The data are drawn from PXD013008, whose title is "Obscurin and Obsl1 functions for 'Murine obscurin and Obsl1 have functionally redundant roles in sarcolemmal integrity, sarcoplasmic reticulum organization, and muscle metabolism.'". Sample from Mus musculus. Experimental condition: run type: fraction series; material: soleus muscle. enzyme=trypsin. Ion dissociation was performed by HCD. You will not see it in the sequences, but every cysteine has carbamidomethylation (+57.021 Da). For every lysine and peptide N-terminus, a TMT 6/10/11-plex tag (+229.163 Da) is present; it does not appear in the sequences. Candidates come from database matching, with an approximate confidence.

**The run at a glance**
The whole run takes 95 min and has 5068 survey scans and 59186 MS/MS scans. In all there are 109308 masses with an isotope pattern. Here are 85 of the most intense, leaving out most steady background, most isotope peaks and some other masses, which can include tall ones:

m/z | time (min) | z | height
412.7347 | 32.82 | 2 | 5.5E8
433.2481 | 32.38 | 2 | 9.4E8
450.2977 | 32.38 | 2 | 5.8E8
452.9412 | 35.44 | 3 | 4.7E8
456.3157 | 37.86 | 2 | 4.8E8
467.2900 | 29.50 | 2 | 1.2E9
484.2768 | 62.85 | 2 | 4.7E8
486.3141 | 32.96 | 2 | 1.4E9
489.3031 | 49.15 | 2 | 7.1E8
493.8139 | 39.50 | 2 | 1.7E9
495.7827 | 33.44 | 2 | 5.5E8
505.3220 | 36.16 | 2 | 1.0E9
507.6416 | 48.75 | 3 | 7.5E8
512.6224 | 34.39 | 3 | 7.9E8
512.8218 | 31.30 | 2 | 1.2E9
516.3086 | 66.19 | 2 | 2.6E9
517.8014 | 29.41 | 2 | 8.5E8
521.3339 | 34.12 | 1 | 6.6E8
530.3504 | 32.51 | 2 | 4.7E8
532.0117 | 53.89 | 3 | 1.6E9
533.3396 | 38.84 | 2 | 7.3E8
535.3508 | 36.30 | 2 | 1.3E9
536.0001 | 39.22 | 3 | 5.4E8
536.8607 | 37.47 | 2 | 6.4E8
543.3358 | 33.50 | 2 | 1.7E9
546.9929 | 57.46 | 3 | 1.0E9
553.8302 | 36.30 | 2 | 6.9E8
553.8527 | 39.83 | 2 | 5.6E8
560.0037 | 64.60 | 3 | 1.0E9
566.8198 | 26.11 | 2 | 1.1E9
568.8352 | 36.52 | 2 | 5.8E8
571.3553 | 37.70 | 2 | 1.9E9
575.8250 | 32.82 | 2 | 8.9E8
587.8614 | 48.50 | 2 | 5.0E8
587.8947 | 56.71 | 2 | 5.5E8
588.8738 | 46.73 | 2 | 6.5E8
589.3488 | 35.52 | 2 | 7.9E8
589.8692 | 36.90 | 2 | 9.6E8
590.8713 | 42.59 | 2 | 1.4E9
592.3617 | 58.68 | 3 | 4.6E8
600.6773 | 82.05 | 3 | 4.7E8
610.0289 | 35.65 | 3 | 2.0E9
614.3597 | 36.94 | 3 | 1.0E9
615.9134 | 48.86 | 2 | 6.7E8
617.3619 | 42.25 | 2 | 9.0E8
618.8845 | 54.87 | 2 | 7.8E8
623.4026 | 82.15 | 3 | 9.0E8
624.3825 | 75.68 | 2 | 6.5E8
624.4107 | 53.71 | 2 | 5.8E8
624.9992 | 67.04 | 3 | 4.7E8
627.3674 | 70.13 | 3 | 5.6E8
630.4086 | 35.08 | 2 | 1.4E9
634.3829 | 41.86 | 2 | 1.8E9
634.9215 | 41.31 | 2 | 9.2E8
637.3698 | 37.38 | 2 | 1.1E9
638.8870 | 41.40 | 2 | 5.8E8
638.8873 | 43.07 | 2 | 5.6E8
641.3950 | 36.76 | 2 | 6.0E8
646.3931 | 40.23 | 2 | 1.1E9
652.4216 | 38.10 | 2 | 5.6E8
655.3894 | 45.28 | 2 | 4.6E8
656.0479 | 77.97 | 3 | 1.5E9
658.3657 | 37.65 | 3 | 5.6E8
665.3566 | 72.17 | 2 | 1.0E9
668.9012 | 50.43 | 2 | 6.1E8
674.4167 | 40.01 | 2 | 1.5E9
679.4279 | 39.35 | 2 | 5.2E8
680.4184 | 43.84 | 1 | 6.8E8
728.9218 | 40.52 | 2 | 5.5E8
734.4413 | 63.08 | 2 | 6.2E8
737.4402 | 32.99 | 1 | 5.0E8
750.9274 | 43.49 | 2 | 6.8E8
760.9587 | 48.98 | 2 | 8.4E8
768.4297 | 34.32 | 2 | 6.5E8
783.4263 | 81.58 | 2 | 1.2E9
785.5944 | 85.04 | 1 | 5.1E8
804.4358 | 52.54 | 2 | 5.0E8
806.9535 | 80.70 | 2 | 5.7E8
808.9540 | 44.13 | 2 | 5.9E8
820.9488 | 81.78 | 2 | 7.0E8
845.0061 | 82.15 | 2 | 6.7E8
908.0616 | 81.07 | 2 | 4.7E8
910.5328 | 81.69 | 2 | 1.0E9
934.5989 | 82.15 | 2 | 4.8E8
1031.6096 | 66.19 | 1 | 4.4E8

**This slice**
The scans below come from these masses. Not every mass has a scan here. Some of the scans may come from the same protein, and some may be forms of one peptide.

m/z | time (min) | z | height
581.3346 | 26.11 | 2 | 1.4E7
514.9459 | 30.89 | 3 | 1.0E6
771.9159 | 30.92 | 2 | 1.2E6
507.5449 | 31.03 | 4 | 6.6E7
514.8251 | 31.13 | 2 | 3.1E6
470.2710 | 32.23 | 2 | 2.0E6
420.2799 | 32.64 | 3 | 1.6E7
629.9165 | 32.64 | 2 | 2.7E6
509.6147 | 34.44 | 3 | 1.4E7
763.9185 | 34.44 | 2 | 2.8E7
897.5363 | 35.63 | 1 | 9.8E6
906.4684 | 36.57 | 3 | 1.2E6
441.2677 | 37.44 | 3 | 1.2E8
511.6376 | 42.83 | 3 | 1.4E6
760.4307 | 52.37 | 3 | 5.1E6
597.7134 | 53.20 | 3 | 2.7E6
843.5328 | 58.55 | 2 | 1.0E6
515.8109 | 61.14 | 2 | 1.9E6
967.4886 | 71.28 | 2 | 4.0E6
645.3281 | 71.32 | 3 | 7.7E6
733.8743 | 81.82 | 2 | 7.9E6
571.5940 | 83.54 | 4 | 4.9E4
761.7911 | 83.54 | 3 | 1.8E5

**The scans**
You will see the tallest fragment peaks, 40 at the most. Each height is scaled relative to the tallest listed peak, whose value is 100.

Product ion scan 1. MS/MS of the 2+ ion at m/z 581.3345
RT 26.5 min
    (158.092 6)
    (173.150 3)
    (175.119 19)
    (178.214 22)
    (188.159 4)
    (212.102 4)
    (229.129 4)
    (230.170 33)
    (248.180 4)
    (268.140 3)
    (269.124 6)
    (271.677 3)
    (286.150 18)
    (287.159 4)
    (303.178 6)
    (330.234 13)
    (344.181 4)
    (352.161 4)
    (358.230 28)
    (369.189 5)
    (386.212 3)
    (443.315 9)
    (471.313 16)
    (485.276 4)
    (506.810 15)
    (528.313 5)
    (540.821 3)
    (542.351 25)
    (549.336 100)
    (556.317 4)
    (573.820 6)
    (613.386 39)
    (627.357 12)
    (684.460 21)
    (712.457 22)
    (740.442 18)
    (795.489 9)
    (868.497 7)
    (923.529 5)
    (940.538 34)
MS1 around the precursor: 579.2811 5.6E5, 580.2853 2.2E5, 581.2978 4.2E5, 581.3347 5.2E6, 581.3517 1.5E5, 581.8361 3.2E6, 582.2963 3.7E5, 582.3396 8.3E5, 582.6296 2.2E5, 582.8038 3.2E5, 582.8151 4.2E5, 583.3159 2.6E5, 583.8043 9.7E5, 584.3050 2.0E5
First choice: QIAAVM(ox)QR (99%)
Protein: Aspartate aminotransferase, cytoplasmic (Got1, P05201)
Assignments:
y1-NH3: 158.092
y1: 175.119
cleaved tag: 230.170
y2-NH3: 286.150
y2: 303.178
a1: 330.234
b1: 358.230
y3-CH4SO: 386.212
a2: 443.315
b2: 471.313
b3: 542.351
p-CH4SO 2+: 549.336
y5-CH4SO: 556.317
b4: 613.386
y6-CH4SO: 627.357
a5: 684.460
b5: 712.457
y7-CH4SO: 740.442
b6-CH4SO: 795.489

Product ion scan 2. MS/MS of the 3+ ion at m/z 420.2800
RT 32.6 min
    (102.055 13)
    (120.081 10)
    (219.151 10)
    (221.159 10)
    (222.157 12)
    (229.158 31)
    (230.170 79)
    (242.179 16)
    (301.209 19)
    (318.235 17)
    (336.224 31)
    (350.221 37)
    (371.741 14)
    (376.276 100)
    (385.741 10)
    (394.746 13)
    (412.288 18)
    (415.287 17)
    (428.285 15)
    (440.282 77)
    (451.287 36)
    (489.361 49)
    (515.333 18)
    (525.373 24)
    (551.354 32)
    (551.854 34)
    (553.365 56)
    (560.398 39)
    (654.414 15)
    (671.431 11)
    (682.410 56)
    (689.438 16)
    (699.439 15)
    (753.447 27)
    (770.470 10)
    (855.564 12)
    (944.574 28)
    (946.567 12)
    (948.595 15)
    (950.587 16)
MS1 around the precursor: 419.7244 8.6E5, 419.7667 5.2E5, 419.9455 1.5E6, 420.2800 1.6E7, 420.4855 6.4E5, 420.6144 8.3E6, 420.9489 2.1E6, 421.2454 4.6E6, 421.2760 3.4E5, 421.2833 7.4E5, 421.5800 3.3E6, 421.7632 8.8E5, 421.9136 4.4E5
First choice: ARLEALK (99%)
Protein: Aspartate aminotransferase, cytoplasmic (Got1, P05201)
Assignments:
immonium E: 102.055
b2 2+: 229.158
cleaved tag: 230.170
b1: 301.209
b4 2+: 350.221
y1: 376.276
b5 2+: 385.741
b2-NH3: 440.282
y2: 489.361
b3-NH3: 553.365
y3: 560.398
y4-H2O: 671.431
b4-NH3: 682.410
y4: 689.438
b4: 699.439
b5-NH3: 753.447
b5: 770.470

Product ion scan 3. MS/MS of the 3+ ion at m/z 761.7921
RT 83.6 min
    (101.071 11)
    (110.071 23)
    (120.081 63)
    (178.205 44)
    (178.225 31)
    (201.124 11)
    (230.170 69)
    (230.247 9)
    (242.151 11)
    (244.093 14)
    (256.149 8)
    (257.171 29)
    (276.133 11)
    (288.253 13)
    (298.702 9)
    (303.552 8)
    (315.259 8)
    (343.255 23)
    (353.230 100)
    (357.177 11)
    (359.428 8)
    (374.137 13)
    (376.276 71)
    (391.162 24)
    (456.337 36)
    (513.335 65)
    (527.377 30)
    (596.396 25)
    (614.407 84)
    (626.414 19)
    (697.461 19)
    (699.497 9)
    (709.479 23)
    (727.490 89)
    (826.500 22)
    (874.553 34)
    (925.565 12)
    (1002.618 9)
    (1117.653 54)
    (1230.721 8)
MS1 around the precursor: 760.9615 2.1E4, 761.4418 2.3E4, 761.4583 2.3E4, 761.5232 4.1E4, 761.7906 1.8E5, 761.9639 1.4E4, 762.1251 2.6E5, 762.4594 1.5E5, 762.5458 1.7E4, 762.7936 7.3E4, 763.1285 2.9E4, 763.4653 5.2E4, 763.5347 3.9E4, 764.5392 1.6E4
First choice: LLASLFQDLQVEALHK (90%)
Protein: E3 ubiquitin-protein ligase UBR4 (Ubr4, A2AN08)
Assignments:
immonium Q: 101.071
immonium H: 110.071
immonium F: 120.081
internal-SL: 201.124
cleaved tag: 230.170
internal-LQ: 242.151
internal-QD: 244.093
y2 2+: 257.171
internal-FQ: 276.133
a1: 315.259
b1: 343.255
internal-QDL: 357.177
y1: 376.276
internal-FQD: 391.162
b2: 456.337
y2: 513.335
b3: 527.377
b4-H2O: 596.396
b4: 614.407
y3: 626.414
y4: 697.461
a5: 699.497
b5-H2O: 709.479
b5: 727.490
y5: 826.500
b6: 874.553
y6: 925.565
b7: 1002.618
b8: 1117.653
b9: 1230.721

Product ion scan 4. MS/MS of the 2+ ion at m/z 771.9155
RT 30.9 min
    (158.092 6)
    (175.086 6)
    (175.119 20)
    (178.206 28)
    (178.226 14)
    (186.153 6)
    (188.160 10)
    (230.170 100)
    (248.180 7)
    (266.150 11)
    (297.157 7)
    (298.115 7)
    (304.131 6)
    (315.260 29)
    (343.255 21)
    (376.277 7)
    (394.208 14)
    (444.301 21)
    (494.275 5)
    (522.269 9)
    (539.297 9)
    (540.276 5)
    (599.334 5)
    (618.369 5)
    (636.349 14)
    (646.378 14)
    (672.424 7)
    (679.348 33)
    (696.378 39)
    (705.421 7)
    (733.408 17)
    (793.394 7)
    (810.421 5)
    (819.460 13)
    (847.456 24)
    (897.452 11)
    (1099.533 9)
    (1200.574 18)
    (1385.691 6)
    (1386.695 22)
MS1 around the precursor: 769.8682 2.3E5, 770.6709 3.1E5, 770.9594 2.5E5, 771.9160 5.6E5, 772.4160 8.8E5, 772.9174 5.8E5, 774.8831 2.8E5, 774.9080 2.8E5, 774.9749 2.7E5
First choice: ITW(ox)SNPPAQGAR (90%)
Protein: Aspartate aminotransferase, cytoplasmic (Got1, P05201)
Assignments:
y1-NH3: 158.092
y1: 175.119
cleaved tag: 230.170
internal-PPA: 266.150
internal-PAQ: 297.157
internal-TW(ox): 304.131
a1: 315.260
b1: 343.255
internal-PPAQ: 394.208
b2: 444.301
internal-PPAQGA: 522.269
b3: 646.378
y7-NH3: 679.348
y7: 696.378
b4: 733.408
y8-NH3: 793.394
y8: 810.421
a5: 819.460
b5: 847.456
y9: 897.452
y10: 1099.533
y11: 1200.574

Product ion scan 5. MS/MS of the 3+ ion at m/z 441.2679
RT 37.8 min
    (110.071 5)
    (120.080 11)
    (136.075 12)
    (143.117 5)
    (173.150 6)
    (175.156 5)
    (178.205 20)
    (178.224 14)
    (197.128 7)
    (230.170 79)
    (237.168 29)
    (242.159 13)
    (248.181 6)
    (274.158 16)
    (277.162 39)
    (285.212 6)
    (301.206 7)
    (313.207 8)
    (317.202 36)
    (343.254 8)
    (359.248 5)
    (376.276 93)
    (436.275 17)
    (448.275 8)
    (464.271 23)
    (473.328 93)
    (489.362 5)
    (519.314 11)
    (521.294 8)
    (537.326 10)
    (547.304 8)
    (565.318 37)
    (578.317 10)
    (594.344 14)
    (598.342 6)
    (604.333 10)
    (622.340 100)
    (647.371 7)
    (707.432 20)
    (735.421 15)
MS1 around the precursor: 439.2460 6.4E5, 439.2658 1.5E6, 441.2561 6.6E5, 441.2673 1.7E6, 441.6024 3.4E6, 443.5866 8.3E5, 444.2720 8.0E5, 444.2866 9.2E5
First choice: SFTGLNPK (99%)
Protein: Aspartate aminotransferase, cytoplasmic (Got1, P05201)
Assignments:
immonium F: 120.080
cleaved tag: 230.170
y2 2+: 237.168
b1: 317.202
y1-NH3: 359.248
y1: 376.276
a2: 436.275
b2: 464.271
y2: 473.328
a3: 537.326
b3-H2O: 547.304
b3: 565.318
a4: 594.344
b4-H2O: 604.333
b4: 622.340
a5: 707.432
b5: 735.421

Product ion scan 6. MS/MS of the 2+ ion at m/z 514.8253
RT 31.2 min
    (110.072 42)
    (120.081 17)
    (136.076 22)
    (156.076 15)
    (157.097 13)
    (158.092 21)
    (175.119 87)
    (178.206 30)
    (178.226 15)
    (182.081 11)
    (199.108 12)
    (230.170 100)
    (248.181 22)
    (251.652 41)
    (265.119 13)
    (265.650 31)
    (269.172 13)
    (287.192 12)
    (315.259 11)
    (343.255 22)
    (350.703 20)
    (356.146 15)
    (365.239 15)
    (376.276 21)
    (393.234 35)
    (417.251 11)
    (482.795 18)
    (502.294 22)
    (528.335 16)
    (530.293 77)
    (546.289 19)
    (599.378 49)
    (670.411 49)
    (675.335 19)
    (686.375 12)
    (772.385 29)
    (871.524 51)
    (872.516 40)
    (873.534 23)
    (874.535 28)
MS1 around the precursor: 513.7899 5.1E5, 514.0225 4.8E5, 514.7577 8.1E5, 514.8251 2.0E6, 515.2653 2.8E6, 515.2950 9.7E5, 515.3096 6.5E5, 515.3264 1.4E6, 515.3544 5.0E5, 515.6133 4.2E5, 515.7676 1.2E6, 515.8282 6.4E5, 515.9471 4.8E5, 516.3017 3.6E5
First choice: GLGAAALAR (99%)
Protein: Potassium voltage-gated channel subfamily A member 7 (Kcna7, Q17ST2)
Assignments:
y1-NH3: 158.092
y1: 175.119
cleaved tag: 230.170
b1: 287.192
b4: 528.335
b5: 599.378
b6: 670.411

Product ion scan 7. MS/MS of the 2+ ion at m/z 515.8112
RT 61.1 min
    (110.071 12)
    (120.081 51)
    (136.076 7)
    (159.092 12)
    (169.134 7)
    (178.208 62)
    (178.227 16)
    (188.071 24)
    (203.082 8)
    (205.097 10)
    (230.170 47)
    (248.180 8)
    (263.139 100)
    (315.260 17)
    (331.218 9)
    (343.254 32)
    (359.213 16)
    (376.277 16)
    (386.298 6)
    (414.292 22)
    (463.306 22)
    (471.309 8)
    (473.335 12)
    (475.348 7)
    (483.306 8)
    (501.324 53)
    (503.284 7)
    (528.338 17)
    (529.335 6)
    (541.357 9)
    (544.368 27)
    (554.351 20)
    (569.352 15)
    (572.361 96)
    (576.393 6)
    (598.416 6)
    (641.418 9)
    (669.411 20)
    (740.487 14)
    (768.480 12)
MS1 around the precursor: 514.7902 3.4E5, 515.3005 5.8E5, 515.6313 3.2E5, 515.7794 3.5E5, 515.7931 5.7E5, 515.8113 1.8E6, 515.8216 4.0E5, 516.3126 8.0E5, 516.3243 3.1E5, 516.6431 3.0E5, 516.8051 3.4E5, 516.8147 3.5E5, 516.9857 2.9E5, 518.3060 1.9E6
First choice: LASAPVPF (99%)
Protein: E3 ubiquitin-protein ligase UBR4 (Ubr4, A2AN08)
Assignments:
immonium F: 120.081
cleaved tag: 230.170
y2: 263.139
a1: 315.260
b1: 343.254
a2: 386.298
b2: 414.292
b3: 501.324
a4: 544.368
b4-H2O: 554.351
b4: 572.361
a5: 641.418
b5: 669.411
a6: 740.487
b6: 768.480

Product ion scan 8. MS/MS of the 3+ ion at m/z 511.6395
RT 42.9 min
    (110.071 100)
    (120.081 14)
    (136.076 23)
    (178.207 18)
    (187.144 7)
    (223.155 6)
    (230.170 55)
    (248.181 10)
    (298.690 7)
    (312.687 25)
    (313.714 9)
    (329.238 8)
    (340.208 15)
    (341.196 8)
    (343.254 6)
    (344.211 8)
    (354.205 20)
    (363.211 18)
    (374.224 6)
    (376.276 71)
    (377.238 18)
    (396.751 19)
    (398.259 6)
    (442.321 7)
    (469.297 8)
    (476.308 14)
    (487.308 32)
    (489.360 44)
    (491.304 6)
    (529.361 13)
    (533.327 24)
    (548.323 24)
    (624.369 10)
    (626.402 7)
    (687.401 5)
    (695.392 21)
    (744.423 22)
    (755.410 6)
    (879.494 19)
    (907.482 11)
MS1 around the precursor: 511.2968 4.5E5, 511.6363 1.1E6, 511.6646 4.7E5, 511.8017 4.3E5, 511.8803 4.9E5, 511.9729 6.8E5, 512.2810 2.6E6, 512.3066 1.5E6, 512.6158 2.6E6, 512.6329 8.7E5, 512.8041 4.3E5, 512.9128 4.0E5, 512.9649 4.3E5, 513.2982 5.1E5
First choice: FVGPGGYHLK (99%)
Protein: Polyribonucleotide nucleotidyltransferase 1, mitochondrial (Pnpt1, Q8K1R3)
Assignments:
immonium H: 110.071
immonium F: 120.081
immonium Y: 136.076
cleaved tag: 230.170
y3 2+: 313.714
y1: 376.276
b1: 377.238
b2: 476.308
y2: 489.360
b3: 533.327
b5: 687.401
b6: 744.423
a7: 879.494
b7: 907.482

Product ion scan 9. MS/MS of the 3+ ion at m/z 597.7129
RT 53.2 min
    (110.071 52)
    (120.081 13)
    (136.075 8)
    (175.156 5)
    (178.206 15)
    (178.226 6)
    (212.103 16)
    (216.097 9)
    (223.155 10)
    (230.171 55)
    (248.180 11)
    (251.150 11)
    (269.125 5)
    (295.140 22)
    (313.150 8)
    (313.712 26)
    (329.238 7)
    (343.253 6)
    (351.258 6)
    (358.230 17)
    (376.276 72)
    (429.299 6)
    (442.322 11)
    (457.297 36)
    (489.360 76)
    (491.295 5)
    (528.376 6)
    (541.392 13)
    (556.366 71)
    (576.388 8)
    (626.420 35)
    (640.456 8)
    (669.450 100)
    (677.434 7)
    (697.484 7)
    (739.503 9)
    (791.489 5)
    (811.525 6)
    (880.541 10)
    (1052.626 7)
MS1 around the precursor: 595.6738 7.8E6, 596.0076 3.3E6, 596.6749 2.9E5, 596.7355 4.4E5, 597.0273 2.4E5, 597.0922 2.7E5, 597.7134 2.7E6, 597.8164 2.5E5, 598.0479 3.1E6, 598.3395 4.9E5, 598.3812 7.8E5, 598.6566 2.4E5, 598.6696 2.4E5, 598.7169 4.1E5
First choice: QVVLPNTALHLK (99%)
Protein: Major vault protein (Mvp, Q9EQK5)
Assignments:
immonium H: 110.071
internal-PN: 212.103
internal-NT: 216.097
internal-LH-CO: 223.155
cleaved tag: 230.171
internal-LH: 251.150
internal-PNT-H2O: 295.140
internal-PNT: 313.150
y3 2+: 313.712
b1: 358.230
y1: 376.276
a2: 429.299
b2: 457.297
y2: 489.360
a3: 528.376
b3: 556.366
y3: 626.420
b4: 669.450
y4: 739.503
b6: 880.541
b8: 1052.626

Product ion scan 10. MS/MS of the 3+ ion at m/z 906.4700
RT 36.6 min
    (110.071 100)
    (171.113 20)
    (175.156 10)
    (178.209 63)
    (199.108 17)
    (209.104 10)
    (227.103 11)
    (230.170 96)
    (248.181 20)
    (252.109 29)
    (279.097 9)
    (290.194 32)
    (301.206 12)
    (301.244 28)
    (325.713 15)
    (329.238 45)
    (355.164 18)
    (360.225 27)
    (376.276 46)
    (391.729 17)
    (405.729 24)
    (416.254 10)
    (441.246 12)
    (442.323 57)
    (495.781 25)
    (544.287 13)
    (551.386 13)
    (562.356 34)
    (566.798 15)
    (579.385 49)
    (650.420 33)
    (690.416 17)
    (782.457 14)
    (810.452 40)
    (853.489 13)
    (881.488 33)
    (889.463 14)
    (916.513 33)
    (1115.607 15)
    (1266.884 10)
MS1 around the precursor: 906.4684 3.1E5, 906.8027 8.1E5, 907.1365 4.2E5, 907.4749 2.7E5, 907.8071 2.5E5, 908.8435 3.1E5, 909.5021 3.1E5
First choice: VLHACAHNPTGTDPTPEQWK (99%)
Protein: Aspartate aminotransferase, cytoplasmic (Got1, P05201)
Assignments:
immonium H: 110.071
internal-PT-CO: 171.113
internal-PT: 199.108
internal-HA: 209.104
internal-PE: 227.103
cleaved tag: 230.170
internal-HN: 252.109
b3 2+: 290.194
a1: 301.244
b4 2+: 325.713
b1: 329.238
internal-PEQ: 355.164
y1: 376.276
b5 2+: 405.729
b6 2+: 441.246
b2: 442.323
a3: 551.386
y2: 562.356
b8 2+: 566.798
b3: 579.385
b4: 650.420
y3: 690.416
a5: 782.457
b5: 810.452
a6: 853.489
b6: 881.488
y5: 916.513

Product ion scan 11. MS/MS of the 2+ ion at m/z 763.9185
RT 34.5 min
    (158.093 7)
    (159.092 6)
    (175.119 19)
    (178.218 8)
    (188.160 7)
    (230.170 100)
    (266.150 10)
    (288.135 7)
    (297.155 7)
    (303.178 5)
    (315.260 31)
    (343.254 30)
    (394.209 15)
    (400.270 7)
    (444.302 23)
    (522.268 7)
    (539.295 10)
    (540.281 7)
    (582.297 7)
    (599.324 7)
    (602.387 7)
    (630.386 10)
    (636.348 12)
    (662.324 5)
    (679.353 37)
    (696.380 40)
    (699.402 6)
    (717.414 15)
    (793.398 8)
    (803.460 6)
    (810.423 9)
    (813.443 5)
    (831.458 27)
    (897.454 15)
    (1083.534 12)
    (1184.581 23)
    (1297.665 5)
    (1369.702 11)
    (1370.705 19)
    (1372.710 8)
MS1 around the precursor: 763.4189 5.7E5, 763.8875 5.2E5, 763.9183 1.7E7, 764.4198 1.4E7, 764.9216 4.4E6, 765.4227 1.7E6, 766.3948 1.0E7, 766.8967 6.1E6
Against scan 4, this peptide measures about 15.99 Da lighter. Recurring here: that scan's b1, b2, y1, y7, y8 and y9. Moved by the same mass: that scan's b3 to 630.386, b4 to 717.414, b5 to 831.458, y10 to 1083.534, y11 to 1184.581.
First choice: ITWSNPPAQGAR (99%)
Protein: Aspartate aminotransferase, cytoplasmic (Got1, P05201)
Assignments:
y1-NH3: 158.093
immonium W: 159.092
y1: 175.119
cleaved tag: 230.170
internal-PPA: 266.150
internal-TW: 288.135
internal-PAQ: 297.155
y3: 303.178
a1: 315.260
b1: 343.254
internal-PPAQ: 394.209
b2: 444.302
internal-PPAQGA: 522.268
y6-NH3: 582.297
y6: 599.324
a3: 602.387
b3: 630.386
y7-NH3: 679.353
y7: 696.380
b4-H2O: 699.402
b4: 717.414
y8-NH3: 793.398
a5: 803.460
y8: 810.423
b5-H2O: 813.443
b5: 831.458
y9: 897.454
y10: 1083.534
y11: 1184.581

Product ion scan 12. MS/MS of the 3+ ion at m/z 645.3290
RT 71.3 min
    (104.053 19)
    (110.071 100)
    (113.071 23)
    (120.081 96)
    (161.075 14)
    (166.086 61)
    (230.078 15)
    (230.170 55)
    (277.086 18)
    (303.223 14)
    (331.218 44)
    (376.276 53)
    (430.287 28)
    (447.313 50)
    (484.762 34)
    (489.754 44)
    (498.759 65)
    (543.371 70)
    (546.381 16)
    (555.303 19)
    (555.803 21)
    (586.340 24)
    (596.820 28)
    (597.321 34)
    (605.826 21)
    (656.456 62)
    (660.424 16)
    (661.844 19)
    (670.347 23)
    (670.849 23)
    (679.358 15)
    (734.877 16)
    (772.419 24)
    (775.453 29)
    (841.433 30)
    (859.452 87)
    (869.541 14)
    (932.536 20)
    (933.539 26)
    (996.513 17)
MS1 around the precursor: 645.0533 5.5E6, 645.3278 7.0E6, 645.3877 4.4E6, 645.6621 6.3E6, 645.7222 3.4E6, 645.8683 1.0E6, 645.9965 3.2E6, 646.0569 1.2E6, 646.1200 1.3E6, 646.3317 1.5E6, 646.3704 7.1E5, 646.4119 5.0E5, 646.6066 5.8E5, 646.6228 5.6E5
First choice: TPGTWSHITEQIGMF (99%)
Protein: Aspartate aminotransferase, cytoplasmic (Got1, P05201)
Assignments:
immonium M: 104.053
immonium H: 110.071
immonium F: 120.081
y1: 166.086
cleaved tag: 230.170
a1: 303.223
b1: 331.218
b7-H2O 2+: 489.754
b7 2+: 498.759
b8 2+: 555.303
b8 2+ M+1: 555.803
b4: 586.340
b9-H2O 2+: 596.820
b9-H2O 2+ M+1: 597.321
b9 2+: 605.826
b10 2+: 670.347
b10 2+ M+1: 670.849
b5: 772.419
b6: 859.452
b7: 996.513

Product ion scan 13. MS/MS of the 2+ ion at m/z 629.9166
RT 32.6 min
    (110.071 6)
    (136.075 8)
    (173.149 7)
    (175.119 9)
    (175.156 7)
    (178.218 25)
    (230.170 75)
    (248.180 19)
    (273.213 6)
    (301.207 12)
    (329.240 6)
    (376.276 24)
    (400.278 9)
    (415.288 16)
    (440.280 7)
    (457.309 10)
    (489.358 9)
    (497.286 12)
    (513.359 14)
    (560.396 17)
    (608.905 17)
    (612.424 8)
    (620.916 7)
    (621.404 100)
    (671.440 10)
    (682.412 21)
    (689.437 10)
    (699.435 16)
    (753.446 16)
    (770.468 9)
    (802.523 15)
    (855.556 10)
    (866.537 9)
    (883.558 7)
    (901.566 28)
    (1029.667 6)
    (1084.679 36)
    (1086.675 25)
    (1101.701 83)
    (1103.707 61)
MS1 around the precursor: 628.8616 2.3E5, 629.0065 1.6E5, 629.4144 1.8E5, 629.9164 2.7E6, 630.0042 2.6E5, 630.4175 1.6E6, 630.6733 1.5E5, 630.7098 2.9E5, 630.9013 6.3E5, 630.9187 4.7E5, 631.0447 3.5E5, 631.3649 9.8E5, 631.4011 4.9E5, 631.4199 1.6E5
Same neutral mass as scan 2, in a different charge state and at about the same time. Shared peaks include that scan's b1, b4, b5, y1, y2, y3 and y4.
First choice: ARLEALK (99%)
Protein: Aspartate aminotransferase, cytoplasmic (Got1, P05201)
Assignments:
cleaved tag: 230.170
a1: 273.213
b1: 301.207
y1: 376.276
b2-NH3: 440.280
b2: 457.309
y2: 489.358
y3: 560.396
p-H2O 2+: 620.916
p-NH3 2+: 621.404
a4: 671.440
b4-NH3: 682.412
y4: 689.437
b4: 699.435
b5-NH3: 753.446
b5: 770.468
y5: 802.523
a6: 855.556
b6-NH3: 866.537
b6: 883.558

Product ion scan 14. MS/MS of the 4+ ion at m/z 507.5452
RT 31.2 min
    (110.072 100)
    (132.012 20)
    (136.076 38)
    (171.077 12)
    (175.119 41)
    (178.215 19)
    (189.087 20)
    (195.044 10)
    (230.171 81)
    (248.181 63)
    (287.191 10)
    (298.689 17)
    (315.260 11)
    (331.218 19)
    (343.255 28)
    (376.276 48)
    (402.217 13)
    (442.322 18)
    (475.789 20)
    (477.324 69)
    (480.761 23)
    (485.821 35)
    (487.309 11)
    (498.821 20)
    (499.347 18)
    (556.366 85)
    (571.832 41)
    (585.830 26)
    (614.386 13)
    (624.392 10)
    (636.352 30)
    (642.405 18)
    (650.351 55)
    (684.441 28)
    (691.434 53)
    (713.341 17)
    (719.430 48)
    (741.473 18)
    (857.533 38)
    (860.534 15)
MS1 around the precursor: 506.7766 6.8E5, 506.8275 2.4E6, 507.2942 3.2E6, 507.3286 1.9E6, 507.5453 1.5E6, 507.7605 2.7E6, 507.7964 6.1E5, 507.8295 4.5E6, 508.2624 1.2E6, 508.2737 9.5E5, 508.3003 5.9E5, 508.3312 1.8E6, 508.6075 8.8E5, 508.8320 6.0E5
First choice: not identified

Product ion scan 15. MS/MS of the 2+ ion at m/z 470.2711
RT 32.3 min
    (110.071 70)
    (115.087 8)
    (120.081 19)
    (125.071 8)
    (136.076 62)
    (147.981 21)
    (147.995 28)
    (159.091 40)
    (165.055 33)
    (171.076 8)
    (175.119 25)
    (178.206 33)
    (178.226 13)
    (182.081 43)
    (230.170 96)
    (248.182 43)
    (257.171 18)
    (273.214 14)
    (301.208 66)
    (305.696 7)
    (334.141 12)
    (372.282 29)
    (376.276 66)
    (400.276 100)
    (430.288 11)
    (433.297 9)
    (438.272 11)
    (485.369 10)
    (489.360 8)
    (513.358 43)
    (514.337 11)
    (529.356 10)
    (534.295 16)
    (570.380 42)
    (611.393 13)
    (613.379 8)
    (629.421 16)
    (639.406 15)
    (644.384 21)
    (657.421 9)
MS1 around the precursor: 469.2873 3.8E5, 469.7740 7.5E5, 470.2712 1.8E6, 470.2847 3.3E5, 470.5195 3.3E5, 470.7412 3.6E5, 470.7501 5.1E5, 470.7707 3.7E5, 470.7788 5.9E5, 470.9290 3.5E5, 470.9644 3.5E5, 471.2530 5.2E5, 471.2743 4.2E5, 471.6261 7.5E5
First choice: AVIGSTY (99%)
Protein: Major vault protein (Mvp, Q9EQK5)
Assignments:
immonium Y: 136.076
y1: 182.081
cleaved tag: 230.170
a1: 273.214
b1: 301.208
a2: 372.282
b2: 400.276
a3: 485.369
b3: 513.358
b4: 570.380
a5: 629.421
b5-H2O: 639.406
b5: 657.421

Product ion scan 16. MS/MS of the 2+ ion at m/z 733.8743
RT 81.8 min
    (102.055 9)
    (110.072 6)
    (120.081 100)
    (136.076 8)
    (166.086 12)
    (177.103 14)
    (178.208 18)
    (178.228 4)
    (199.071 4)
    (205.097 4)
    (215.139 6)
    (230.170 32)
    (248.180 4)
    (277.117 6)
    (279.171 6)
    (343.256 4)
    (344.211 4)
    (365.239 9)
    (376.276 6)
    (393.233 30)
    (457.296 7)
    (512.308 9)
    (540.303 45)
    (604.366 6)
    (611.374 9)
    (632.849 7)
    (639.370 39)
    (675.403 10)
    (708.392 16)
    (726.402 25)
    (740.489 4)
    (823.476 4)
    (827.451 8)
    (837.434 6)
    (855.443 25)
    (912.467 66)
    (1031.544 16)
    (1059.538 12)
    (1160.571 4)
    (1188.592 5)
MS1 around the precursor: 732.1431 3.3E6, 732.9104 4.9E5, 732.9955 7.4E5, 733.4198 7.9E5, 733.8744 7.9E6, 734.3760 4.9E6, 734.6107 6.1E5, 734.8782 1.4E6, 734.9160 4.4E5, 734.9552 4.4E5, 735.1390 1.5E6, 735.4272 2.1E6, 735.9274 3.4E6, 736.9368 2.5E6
First choice: YFVSEGFELF (99%)
Protein: Aspartate aminotransferase, cytoplasmic (Got1, P05201)
Assignments:
immonium E: 102.055
immonium F: 120.081
immonium Y: 136.076
y1: 166.086
internal-GF-CO: 177.103
internal-GF: 205.097
cleaved tag: 230.170
internal-FE: 277.117
y2: 279.171
a1: 365.239
b1: 393.233
a2: 512.308
b2: 540.303
a3: 611.374
b3: 639.370
b4-H2O: 708.392
b4: 726.402
a5: 827.451
b5-H2O: 837.434
b5: 855.443
b6: 912.467
a7: 1031.544
b7: 1059.538

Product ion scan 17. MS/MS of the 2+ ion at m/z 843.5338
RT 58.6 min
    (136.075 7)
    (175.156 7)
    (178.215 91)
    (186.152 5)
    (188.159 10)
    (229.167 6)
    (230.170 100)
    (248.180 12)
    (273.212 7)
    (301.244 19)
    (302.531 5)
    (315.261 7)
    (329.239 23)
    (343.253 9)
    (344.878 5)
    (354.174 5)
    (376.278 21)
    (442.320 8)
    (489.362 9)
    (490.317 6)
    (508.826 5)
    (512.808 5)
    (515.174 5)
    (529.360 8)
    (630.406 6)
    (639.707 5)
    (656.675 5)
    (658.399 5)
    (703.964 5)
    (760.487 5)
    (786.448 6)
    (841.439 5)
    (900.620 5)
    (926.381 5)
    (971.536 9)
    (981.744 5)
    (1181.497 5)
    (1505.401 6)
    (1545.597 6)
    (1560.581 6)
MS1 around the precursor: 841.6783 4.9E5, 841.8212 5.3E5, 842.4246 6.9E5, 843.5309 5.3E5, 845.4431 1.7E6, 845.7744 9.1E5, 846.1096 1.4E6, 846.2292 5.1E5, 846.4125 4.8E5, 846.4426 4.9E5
First choice: VLSEQQGLLLK (99%)
Protein: Major vault protein (Mvp, Q9EQK5)
Assignments:
cleaved tag: 230.170
a1: 301.244
b1: 329.239
y1: 376.278
b2: 442.320
y2: 489.362
b3: 529.360
a4: 630.406
b4: 658.399
b5: 786.448
y6: 900.620
b7: 971.536

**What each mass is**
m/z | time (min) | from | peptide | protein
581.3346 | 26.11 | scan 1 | QIAAVM(ox)QR | Got1
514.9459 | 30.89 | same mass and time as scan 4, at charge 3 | ITW(ox)SNPPAQGAR | Got1
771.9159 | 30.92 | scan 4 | ITW(ox)SNPPAQGAR | Got1
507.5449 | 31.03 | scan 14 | unlabelled | -
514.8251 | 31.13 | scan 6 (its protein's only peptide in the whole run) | GLGAAALAR | Kcna7 (rests on one peptide)
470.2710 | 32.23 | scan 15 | AVIGSTY | Mvp
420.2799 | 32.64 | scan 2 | ARLEALK | Got1
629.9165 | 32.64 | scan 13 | ARLEALK | Got1
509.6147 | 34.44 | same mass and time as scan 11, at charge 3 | ITWSNPPAQGAR | Got1
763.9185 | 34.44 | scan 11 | ITWSNPPAQGAR | Got1
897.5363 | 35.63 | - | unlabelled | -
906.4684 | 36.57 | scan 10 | VLHACAHNPTGTDPTPEQWK | Got1
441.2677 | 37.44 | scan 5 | SFTGLNPK | Got1
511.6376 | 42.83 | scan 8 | FVGPGGYHLK | Pnpt1
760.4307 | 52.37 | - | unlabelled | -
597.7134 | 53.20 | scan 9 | QVVLPNTALHLK | Mvp
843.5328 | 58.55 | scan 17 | VLSEQQGLLLK | Mvp
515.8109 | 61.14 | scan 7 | LASAPVPF | Ubr4
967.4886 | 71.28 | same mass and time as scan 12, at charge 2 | TPGTWSHITEQIGMF | Got1
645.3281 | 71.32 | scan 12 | TPGTWSHITEQIGMF | Got1
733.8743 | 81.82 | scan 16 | YFVSEGFELF | Got1
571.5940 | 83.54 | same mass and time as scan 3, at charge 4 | LLASLFQDLQVEALHK | Ubr4
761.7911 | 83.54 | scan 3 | LLASLFQDLQVEALHK | Ubr4

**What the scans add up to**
- Scans 1, 2, 4, 5, 10, 11, 12, 13 and 16: 7 peptides of Aspartate aminotransferase, cytoplasmic (Got1, P05201). These scans cover residues 188-215, 243-252, 294-305 and 340-369 of its 413 residues.
- Scans 3 and 7: 2 peptides of E3 ubiquitin-protein ligase UBR4 (Ubr4, A2AN08). These scans cover residues 483-498 and 1943-1950 of its 5180 residues.
- Scans 9, 15 and 17: 3 peptides of Major vault protein (Mvp, Q9EQK5). These scans cover residues 113-124, 325-335 and 400-406 of its 861 residues.